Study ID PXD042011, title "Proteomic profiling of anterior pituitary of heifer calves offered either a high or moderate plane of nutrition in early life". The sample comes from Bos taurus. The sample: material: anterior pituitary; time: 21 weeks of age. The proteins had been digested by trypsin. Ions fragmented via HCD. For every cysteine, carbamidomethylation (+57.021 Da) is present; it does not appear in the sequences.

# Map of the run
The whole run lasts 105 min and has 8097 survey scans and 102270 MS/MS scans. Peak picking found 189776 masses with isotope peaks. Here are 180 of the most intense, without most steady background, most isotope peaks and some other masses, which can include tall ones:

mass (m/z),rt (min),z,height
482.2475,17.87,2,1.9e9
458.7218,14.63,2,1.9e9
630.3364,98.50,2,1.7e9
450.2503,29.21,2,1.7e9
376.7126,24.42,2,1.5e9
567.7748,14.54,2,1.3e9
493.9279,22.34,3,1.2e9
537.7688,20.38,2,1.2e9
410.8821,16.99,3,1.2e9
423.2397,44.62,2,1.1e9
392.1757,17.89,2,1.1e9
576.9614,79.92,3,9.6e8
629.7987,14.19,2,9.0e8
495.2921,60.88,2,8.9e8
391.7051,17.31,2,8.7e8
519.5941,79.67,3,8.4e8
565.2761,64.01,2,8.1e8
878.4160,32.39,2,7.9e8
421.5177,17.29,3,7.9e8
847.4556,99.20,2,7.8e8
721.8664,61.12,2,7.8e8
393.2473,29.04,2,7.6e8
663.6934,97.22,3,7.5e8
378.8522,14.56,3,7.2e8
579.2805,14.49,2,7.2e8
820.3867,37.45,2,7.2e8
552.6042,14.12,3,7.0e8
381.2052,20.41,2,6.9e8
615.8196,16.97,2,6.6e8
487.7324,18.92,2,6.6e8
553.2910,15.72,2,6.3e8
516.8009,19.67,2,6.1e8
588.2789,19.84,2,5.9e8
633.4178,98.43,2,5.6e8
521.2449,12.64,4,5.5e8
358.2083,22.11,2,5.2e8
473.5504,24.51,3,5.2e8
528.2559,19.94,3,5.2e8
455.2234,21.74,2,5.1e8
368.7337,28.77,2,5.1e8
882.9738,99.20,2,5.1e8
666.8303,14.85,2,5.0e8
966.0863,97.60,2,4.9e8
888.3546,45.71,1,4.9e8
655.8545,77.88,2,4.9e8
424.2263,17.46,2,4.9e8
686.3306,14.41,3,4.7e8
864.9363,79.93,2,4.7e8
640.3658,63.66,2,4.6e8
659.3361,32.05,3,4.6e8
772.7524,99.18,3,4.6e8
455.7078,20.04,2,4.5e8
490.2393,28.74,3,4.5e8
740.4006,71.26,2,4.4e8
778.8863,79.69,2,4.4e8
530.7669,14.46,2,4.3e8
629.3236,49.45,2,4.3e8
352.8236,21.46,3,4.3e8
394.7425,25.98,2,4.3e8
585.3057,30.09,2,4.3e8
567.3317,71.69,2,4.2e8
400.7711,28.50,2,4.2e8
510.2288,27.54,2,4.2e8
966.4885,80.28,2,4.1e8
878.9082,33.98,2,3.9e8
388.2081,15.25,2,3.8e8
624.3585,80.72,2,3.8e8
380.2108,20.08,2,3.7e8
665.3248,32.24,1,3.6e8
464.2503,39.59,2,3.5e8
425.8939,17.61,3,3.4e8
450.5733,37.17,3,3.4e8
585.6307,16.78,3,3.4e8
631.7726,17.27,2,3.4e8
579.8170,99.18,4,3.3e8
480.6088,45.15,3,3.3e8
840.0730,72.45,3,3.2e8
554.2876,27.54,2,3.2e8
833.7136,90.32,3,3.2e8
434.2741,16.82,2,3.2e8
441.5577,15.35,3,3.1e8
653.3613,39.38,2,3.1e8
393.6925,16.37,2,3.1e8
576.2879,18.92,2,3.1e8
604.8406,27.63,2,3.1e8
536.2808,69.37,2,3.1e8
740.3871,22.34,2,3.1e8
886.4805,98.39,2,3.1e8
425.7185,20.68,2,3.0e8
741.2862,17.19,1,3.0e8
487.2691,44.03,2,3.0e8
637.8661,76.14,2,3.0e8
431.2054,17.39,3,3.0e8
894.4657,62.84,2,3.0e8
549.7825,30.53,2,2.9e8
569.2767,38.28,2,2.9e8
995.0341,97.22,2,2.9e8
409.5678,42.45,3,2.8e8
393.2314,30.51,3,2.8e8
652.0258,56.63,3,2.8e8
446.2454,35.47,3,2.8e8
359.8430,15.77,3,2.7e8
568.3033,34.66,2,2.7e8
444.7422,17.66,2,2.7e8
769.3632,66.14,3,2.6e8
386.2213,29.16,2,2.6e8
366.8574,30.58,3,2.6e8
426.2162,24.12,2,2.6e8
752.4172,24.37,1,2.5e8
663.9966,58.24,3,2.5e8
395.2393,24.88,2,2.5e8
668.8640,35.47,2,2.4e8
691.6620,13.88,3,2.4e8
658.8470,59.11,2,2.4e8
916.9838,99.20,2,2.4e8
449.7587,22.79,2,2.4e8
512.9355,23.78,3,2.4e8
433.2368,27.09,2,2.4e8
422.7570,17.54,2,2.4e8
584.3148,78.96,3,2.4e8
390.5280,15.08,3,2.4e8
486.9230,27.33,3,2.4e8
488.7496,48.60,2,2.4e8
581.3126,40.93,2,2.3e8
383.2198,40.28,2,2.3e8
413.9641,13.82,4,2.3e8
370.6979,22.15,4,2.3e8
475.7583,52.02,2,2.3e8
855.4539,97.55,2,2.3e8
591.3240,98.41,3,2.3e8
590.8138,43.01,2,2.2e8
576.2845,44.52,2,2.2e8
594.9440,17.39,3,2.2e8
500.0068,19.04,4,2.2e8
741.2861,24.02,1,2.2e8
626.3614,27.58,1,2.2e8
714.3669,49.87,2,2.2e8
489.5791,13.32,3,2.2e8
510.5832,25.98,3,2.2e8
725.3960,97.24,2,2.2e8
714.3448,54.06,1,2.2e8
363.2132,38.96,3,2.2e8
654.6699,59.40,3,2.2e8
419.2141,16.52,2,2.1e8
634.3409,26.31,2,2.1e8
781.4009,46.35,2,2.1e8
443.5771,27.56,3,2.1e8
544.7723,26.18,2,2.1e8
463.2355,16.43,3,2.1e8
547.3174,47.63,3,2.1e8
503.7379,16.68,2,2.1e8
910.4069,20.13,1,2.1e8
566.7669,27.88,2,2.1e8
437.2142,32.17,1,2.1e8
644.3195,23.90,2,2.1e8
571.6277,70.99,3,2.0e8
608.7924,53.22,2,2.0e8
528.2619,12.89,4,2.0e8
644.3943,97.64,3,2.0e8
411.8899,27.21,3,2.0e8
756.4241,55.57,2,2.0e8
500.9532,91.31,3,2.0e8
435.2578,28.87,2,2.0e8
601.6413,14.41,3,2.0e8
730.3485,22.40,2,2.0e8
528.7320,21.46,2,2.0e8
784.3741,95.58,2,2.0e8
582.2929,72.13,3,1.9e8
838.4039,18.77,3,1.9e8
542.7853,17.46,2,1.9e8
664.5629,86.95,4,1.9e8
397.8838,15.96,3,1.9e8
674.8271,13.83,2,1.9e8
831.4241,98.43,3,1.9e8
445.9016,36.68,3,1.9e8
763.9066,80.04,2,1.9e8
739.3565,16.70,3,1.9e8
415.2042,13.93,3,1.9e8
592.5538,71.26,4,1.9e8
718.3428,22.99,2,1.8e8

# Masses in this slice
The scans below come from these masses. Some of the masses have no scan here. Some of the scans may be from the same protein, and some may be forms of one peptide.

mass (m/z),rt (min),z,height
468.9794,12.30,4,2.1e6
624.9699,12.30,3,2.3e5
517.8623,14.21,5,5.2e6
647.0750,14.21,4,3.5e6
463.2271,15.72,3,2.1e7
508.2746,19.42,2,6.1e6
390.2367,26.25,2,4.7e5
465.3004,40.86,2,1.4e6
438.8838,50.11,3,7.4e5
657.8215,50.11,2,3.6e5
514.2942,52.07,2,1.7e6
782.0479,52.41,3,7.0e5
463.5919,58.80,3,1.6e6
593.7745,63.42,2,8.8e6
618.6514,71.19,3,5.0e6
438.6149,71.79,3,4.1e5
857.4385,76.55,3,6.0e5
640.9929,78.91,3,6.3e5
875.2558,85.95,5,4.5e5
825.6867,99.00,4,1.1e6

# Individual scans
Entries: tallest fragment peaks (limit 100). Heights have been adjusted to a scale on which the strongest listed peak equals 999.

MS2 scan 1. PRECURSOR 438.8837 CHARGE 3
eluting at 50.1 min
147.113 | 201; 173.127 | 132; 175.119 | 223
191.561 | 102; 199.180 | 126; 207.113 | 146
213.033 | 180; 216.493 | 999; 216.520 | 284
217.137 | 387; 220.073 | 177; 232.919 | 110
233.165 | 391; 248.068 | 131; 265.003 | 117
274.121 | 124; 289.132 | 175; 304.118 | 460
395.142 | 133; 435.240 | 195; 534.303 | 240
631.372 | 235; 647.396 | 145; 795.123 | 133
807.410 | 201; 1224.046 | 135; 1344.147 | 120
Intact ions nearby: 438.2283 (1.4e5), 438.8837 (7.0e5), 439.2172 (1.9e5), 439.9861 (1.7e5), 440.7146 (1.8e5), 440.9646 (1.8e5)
First choice: SCFLCLVCKK
Assignment confidence: 0.99
From: Cysteine and glycine-rich protein 1 (CSRP1, Q3MHY1)
Ions assigned:
y1	147.113
a2	220.073
b2	248.068
b3	395.142
y3	435.240
y4	534.303
y5	647.396
y6	807.410

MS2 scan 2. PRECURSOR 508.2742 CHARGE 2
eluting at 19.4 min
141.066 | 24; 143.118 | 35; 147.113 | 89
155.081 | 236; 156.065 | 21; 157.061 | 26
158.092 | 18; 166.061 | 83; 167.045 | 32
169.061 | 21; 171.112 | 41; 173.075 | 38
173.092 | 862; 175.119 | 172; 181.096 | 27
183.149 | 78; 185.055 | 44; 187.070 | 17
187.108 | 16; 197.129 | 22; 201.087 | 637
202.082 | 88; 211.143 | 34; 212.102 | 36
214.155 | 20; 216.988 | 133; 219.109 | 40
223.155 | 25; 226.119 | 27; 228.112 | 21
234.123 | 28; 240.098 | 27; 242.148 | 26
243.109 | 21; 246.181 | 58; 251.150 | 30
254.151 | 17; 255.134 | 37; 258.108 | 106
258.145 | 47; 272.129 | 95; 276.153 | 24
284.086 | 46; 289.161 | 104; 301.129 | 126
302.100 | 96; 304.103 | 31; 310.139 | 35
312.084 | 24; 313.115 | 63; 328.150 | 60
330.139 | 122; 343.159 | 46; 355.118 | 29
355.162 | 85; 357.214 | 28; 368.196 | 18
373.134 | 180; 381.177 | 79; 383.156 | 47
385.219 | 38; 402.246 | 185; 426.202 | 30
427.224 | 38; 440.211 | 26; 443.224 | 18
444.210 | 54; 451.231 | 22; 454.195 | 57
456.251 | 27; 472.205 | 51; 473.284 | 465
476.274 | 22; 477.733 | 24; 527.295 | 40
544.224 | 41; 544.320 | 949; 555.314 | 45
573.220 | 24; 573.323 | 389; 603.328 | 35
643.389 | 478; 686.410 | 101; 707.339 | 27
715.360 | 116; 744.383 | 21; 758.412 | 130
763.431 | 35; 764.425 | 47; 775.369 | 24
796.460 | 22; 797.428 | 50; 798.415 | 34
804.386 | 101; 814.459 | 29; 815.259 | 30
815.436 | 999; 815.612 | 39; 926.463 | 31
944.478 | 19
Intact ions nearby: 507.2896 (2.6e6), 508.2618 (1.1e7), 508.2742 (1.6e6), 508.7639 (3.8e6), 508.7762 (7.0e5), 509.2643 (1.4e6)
First choice: SNQIPTEVK
Assignment confidence: 0.90
From: FUN14 domain-containing protein 2 (FUNDC2, Q8MJN0)
Ions assigned:
y1	147.113
b2-NH3	185.055
b2	202.082
y2	246.181
b3-NH3	313.115
b3	330.139
y3-H2O	357.214
b4-NH3	426.202
b4	443.224
y4	476.274
y5-H2O	555.314
y5	573.323
y6	686.410
y7-H2O	796.460
y7	814.459

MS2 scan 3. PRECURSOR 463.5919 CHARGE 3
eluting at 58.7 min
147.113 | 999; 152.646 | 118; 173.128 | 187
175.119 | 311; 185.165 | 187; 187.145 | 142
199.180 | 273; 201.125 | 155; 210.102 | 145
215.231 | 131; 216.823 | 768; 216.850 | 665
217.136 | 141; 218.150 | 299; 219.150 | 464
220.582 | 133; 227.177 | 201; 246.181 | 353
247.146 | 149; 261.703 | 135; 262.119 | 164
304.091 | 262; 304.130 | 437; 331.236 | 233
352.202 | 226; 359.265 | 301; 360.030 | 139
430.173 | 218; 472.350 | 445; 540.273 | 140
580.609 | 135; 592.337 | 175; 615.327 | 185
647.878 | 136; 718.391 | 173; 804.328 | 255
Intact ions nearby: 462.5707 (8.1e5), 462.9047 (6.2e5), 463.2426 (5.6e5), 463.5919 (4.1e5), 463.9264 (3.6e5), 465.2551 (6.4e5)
First choice: TLHYECIILVK
Assignment confidence: 0.99
From: Nudix hydrolase 5 (NUDT5, A0ABI0NQX7)
Ions assigned:
y1	147.113
a2	187.145
y2	246.181
b3	352.202
y3	359.265
internal HYE	430.173
y4	472.350
b6	804.328

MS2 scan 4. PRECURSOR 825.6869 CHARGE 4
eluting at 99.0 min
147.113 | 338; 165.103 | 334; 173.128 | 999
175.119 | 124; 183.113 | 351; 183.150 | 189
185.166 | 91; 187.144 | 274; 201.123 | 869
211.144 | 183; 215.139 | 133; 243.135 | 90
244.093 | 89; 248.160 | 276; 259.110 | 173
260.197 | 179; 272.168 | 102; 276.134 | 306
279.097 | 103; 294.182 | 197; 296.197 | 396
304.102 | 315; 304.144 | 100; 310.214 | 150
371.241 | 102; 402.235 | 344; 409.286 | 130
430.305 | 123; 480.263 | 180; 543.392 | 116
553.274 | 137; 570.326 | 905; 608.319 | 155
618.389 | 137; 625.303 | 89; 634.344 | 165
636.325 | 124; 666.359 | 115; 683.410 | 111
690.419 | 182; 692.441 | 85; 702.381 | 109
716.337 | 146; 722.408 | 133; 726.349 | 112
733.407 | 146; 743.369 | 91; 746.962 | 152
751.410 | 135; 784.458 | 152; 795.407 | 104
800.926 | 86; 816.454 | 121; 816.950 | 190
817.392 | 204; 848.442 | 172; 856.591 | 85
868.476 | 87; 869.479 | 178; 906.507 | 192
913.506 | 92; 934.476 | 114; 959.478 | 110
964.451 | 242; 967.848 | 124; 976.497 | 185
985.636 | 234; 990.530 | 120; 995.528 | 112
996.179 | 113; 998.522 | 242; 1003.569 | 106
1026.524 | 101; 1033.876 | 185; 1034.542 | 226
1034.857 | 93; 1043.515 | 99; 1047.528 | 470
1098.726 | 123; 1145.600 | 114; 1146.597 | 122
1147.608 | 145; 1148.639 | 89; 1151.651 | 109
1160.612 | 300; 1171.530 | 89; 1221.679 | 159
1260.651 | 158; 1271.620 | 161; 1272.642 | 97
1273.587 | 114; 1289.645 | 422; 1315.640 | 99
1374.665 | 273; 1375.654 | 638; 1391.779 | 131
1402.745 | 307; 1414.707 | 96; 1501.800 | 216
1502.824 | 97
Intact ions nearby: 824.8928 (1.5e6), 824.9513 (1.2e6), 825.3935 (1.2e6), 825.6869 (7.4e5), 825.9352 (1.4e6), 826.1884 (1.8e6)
First choice: VTLSALDTHESSFTPLVVIELAQDVKEETK
Assignment confidence: 0.90
From: Anoctamin (ANO10, A0AAA9SX05)
Ions assigned:
y1	147.113
a2	173.128
b2-H2O	183.113
b2	201.123
y2	248.160
b3-H2O	296.197
internal PLV	310.214
y5	634.344
y11-H2O++	636.325
y6	733.407
y13++	751.410
y7	848.442
y8-NH3	959.478
y8	976.497
y27+++	996.179
y28+++	1033.876
y9	1047.528
y10	1160.612
y11-NH3	1272.642
y11	1289.645
y12	1402.745
y13	1501.800
Apparently also in the isolation window: SALSGHLETVILGLLK, charge 2, m/z 825.99; its peaks: y2 260.197, y4 430.305, b6 553.274, b7 666.359, y8 856.591, b12 1221.679

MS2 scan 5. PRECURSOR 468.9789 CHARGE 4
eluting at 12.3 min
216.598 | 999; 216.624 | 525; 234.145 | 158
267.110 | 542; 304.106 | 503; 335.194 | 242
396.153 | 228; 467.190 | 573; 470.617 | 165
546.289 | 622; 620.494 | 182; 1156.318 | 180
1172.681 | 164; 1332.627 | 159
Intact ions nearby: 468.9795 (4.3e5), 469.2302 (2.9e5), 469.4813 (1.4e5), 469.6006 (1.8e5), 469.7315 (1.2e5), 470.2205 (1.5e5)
First choice: HEEAPGHRPTTNPNTSK
Assignment confidence: 0.90
From: Cysteine and glycine-rich protein 1 (CSRP1, Q3MHY1)
Ions assigned:
y2	234.145
b2	267.110
y3	335.194
b3	396.153
b4	467.190
y5	546.289

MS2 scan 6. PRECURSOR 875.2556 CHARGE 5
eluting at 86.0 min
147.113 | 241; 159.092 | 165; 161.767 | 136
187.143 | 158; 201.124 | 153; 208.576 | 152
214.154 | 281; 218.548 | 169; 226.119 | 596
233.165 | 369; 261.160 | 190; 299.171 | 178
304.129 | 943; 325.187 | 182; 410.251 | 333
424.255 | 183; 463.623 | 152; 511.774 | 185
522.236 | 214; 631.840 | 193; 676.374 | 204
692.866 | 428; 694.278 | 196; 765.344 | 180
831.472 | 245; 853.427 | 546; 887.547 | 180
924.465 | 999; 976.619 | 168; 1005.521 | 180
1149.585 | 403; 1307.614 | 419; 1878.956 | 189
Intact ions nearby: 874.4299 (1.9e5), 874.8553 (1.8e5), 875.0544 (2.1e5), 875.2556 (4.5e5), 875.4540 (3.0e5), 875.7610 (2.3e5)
First choice: RGPVWQEAPQLPVDPHRDTILNAIEQHPVVVIAGDTGCGK as its M+2 isotope
Assignment confidence: 0.60
Competing matches: none of these, 0.40
From: ATP-dependent RNA helicase DHX30 (DHX30, Q2NKY8), if the peptide is right
Ions assigned:
y1	147.113
imm. W	159.092
internal LNA	299.171
b4	410.251
y5	522.236
b11++	631.840
y7	694.278
b7	853.427
b8	924.465
b10	1149.585
y35-H2O++	1878.956

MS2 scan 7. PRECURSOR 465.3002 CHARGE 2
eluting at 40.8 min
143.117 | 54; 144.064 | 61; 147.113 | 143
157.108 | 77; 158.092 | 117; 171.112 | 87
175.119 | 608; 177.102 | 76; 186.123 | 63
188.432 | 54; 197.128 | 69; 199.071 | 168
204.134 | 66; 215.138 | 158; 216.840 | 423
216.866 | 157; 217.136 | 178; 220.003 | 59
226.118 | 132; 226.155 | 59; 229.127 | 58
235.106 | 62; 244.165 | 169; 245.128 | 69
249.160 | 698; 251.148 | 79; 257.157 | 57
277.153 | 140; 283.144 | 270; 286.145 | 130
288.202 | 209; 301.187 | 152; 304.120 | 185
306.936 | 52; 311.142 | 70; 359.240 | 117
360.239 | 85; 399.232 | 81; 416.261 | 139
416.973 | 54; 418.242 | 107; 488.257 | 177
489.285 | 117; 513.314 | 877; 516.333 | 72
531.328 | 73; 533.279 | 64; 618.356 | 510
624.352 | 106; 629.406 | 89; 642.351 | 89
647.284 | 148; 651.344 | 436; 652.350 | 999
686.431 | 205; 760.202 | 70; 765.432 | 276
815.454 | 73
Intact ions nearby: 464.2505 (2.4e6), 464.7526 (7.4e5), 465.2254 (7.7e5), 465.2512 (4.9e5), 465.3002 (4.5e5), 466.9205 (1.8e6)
First choice: RIFVLGPK
Assignment confidence: 0.90
From: Elongation factor-like GTPase 1 (EFL1, A0AAA9TE99)
Ions assigned:
y1	147.113
y2-H2O	226.155
y2	244.165
y3	301.187
b4	516.333
b5	629.406
b6	686.431

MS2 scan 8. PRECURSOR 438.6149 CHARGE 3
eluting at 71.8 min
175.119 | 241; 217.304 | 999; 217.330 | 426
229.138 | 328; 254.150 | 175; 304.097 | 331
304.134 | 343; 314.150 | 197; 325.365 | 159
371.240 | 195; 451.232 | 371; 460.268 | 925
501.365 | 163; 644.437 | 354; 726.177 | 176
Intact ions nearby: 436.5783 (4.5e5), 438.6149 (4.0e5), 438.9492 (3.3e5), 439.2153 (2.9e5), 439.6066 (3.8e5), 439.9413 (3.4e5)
First choice: RFVGPLGTIIIK
Assignment confidence: 0.60
Competing matches: none of these, 0.40
From: Myotubularin-related protein 9 (MTMR9, A7MB43), if the peptide is right
Ions assigned:
internal VGP	254.150
b4	460.268
y6	644.437

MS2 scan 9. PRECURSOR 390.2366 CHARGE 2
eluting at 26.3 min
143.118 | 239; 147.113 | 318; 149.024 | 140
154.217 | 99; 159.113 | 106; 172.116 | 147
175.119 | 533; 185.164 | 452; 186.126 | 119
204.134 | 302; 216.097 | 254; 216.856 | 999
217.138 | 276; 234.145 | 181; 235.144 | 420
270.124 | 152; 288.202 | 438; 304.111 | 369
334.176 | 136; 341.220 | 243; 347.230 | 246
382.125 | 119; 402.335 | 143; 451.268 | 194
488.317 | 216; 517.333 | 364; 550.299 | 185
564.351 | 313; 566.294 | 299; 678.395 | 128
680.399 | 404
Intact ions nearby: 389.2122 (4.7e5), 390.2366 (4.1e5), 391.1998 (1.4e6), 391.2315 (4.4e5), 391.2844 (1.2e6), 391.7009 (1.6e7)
First choice: VYAVLSK
Assignment confidence: 0.99
From: Elongation factor-like GTPase 1 (EFL1, A0AAA9TE99)
Ions assigned:
y1	147.113
y2	234.145
a2	235.144
b3	334.176
y3	347.230
y5	517.333
y6	680.399

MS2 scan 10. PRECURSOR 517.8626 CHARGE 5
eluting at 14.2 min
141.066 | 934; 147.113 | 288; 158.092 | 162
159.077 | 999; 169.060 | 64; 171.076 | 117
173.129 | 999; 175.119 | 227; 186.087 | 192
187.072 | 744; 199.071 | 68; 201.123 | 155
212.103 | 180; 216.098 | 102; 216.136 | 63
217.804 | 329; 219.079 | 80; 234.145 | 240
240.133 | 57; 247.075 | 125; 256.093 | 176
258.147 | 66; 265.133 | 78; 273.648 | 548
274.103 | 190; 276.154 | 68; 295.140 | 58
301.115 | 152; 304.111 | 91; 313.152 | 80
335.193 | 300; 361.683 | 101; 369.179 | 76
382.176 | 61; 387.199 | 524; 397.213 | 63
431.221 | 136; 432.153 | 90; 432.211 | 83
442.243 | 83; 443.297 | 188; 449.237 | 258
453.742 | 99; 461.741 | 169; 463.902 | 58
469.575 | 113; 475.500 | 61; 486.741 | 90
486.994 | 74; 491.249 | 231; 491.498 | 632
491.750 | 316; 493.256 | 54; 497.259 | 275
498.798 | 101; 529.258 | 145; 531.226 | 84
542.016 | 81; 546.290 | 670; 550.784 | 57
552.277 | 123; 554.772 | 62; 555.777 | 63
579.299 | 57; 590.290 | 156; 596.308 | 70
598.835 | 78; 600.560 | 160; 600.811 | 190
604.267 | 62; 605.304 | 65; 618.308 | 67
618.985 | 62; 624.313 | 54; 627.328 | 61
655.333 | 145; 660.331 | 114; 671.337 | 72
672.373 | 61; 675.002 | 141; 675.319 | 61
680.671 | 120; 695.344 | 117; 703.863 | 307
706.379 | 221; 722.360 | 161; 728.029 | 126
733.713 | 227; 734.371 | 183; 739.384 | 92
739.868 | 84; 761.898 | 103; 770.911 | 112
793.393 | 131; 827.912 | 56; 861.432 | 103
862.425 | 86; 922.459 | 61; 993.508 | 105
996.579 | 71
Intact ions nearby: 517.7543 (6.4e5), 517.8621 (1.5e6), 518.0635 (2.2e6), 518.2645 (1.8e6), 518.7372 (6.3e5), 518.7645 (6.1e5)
Compared with scan 5, the neutral mass is about 712.39 Da heavier. The peaks in common include that scan's y2, y3 and y5.
First choice: GESLGIRHEEAPGHRPTTNPNTSK
Assignment confidence: 0.99
From: Cysteine and glycine-rich protein 1 (CSRP1, Q3MHY1)
Ions assigned:
y1	147.113
a2	159.077
b2-H2O	169.060
b2	187.072
y2-H2O	216.136
y2	234.145
internal SLG-H2O	240.133
b3-H2O	256.093
internal SLG	258.147
y5-NH3++	265.133
y5++	273.648
b3	274.103
internal TNP-H2O	295.140
internal TNP	313.152
y3	335.193
b4-H2O	369.179
y4-H2O	431.221
y4-NH3	432.211
y4	449.237
y13+++	469.575
y14+++	493.256
y5-NH3	529.258
y5	546.290
b10++	554.772
b11++	590.290
y11-NH3++	618.308
y12++	655.333
y6	660.331
b19+++	680.671
y13-NH3++	695.344
y13++	703.863
y20+++	733.713
y14++	739.384
y8	862.425

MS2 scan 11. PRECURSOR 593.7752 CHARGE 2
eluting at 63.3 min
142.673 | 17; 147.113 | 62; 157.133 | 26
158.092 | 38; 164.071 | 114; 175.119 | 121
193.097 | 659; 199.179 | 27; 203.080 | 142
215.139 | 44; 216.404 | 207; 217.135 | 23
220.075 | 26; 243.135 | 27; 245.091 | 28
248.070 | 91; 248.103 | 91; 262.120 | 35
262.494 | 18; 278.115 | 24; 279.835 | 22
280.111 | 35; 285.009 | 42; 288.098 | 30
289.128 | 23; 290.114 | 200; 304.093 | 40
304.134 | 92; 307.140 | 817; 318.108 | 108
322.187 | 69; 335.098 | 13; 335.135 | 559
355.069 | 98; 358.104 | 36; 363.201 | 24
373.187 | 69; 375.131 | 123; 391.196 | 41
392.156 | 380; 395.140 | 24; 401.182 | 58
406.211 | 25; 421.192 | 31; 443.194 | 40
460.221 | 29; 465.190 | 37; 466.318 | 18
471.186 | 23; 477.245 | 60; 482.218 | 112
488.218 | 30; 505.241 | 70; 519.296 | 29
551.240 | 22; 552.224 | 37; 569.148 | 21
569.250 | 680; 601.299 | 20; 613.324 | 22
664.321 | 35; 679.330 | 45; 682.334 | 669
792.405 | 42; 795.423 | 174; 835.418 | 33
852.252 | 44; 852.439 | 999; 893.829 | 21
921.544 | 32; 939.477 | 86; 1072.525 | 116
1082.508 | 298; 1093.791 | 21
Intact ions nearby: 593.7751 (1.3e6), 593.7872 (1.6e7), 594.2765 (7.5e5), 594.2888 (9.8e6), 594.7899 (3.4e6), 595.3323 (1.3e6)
Relative to scan 1, this peptide measures about 128.09 Da lighter. Recurring here: that scan's b2, b3 and y1. Moved by the same mass: that scan's y3 to 307.140 (y2 here), y4 to 406.211 (y3 here), y5 to 519.296 (y4 here), y6 to 679.330 (y5 here).
First choice: SCFLCLVCK
Assignment confidence: 0.99
From: Cysteine and glycine-rich protein 1 (CSRP1, Q3MHY1)
Ions assigned:
y1	147.113
a2	220.075
b2	248.070
y2-NH3	290.114
y2	307.140
b3	395.140
y3	406.211
y4	519.296
y5	679.330
y6	792.405
y7	939.477

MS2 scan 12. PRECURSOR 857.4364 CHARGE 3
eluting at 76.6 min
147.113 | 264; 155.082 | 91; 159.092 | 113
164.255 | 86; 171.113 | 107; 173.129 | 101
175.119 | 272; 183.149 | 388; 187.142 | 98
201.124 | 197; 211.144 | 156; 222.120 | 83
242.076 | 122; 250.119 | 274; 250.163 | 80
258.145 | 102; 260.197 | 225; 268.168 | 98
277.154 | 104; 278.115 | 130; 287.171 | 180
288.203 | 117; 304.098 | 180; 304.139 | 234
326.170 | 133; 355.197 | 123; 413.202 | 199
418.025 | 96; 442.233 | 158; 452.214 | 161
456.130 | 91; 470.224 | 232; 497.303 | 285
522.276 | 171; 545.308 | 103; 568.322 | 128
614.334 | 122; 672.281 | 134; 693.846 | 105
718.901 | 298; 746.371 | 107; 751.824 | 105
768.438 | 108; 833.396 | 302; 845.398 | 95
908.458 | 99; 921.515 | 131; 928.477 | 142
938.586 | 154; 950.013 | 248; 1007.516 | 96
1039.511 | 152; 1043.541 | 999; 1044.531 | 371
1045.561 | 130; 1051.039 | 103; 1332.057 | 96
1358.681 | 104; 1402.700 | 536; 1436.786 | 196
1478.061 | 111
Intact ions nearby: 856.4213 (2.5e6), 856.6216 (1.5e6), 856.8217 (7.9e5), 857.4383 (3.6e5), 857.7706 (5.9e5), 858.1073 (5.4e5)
First choice: DSGPLSDPITGKPYVPLSEAEELR
Assignment confidence: 0.90
From: ATP-dependent RNA helicase DHX30 (DHX30, Q2NKY8)
Ions assigned:
y1	175.119
b3-H2O	242.076
internal GPL	268.168
internal TGK	287.171
y2	288.203
internal DPI	326.170
internal SGPL	355.197
internal PLSD	413.202
b5-H2O	452.214
b5	470.224
y9++	522.276
b7	672.281
y6	746.371
y7	833.396
y8-H2O	928.477
y17++	950.013
y18++	1007.516
y9	1043.541
y19++	1051.039
y12	1402.700

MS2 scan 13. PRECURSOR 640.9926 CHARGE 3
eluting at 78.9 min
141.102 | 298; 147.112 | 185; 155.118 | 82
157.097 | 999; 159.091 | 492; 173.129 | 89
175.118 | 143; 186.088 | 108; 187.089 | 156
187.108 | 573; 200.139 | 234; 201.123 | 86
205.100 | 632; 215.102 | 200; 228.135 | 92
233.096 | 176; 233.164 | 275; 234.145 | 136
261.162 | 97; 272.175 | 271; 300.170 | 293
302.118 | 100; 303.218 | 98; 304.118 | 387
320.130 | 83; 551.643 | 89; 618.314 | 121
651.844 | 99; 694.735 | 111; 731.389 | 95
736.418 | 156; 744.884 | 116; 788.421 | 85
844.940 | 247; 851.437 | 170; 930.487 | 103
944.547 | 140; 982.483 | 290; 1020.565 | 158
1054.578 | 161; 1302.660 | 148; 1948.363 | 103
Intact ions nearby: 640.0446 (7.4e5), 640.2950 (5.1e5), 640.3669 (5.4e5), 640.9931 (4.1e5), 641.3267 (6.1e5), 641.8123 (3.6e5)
First choice: TMSLWSWVNRPSELSK
Assignment confidence: 0.90
From: Myotubularin-related protein 9 (MTMR9, A7MB43)
Ions assigned:
y1	147.112
imm. W	159.091
a2	205.100
b2	233.096
y2	234.145
b3-H2O	302.118
b3	320.130
y11++	651.844
y12++	744.884
y14++	844.940

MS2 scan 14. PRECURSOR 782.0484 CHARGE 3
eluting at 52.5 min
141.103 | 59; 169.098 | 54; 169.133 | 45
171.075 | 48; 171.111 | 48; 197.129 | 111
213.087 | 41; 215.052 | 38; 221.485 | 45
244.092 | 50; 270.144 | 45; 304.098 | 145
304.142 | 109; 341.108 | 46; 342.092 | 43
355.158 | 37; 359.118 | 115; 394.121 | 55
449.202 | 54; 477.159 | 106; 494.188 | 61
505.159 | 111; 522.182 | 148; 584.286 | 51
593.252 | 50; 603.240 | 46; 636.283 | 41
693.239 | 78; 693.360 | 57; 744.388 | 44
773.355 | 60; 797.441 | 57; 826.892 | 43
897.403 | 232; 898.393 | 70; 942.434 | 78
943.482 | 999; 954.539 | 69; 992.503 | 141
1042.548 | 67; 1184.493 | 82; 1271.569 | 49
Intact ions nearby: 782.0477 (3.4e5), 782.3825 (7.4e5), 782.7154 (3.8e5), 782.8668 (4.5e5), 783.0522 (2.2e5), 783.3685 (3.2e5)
First choice: APTVETVVLYSGETPSEHDQGK
Assignment confidence: 0.90
From: Large ribosomal subunit protein bL32m (MRPL32, Q2TBI6)
Ions assigned:
a2	141.103
b2	169.098
b3	270.144
y8++	449.202
y5	584.286
y12++	636.283
b8	797.441
y8	897.403
y12	1271.569

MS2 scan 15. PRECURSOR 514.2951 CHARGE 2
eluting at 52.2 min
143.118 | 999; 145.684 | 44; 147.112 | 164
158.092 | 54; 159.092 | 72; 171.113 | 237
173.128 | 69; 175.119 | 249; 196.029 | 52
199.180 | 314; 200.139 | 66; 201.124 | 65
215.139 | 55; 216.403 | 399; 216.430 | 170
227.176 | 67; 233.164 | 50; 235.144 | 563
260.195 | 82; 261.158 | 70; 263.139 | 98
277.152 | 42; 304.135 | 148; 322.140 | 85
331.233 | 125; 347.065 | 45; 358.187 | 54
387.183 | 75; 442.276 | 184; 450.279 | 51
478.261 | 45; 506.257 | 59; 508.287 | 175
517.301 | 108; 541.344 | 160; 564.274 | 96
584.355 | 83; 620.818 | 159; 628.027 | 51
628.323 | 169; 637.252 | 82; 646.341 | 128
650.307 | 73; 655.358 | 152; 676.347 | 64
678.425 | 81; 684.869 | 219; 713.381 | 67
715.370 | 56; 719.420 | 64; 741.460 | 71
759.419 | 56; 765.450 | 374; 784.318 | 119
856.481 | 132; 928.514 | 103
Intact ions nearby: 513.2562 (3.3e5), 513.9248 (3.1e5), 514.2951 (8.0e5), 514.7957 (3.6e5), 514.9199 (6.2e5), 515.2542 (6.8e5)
First choice: VYSYALALK
Assignment confidence: 0.99
From: Nudix hydrolase 5 (NUDT5, A0ABI0NQX7)
Ions assigned:
y1	147.112
a2	235.144
y2	260.195
b2	263.139
internal SYA	322.140
y3	331.233
y7	765.450
y8	928.514

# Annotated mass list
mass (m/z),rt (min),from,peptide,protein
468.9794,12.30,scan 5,HEEAPGHRPTTNPNTSK,CSRP1
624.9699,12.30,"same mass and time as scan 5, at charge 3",HEEAPGHRPTTNPNTSK,CSRP1
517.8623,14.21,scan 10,GESLGIRHEEAPGHRPTTNPNTSK,CSRP1
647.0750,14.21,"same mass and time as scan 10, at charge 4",GESLGIRHEEAPGHRPTTNPNTSK,CSRP1
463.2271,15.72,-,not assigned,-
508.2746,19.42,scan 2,SNQIPTEVK,FUNDC2
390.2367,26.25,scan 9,VYAVLSK,EFL1
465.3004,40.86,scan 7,RIFVLGPK,EFL1
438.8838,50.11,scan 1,SCFLCLVCKK,CSRP1
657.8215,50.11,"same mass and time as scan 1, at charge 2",SCFLCLVCKK,CSRP1
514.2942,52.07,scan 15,VYSYALALK,NUDT5
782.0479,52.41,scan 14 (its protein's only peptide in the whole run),APTVETVVLYSGETPSEHDQGK,MRPL32 (rests on one peptide)
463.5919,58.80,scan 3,TLHYECIILVK,NUDT5
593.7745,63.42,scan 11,SCFLCLVCK,CSRP1
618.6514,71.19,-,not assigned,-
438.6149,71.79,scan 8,RFVGPLGTIIIK (uncertain),"MTMR9, if the peptide is right"
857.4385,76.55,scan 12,DSGPLSDPITGKPYVPLSEAEELR,DHX30
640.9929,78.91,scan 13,TMSLWSWVNRPSELSK,MTMR9
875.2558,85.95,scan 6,RGPVWQEAPQLPVDPHRDTILNAIEQHPVVVIAGDTGCGK as its M+2 isotope (uncertain),"DHX30, if the peptide is right"
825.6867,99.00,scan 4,VTLSALDTHESSFTPLVVIELAQDVKEETK,ANO10

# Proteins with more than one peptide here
- Scans 1, 5, 10 and 11: 4 peptides of Cysteine and glycine-rich protein 1 (CSRP1, Q3MHY1). These scans cover residues 33-42 and 85-108 of its 193 residues.
- Scans 3 and 15: 2 peptides of Nudix hydrolase 5 (NUDT5, A0ABI0NQX7). These scans cover residues 70-80 and 196-204 of its 218 residues.
- Scans 7 and 9: 2 peptides of Elongation factor-like GTPase 1 (EFL1, A0AAA9TE99). These scans cover residues 521-528 and 1008-1014 of its 1129 residues.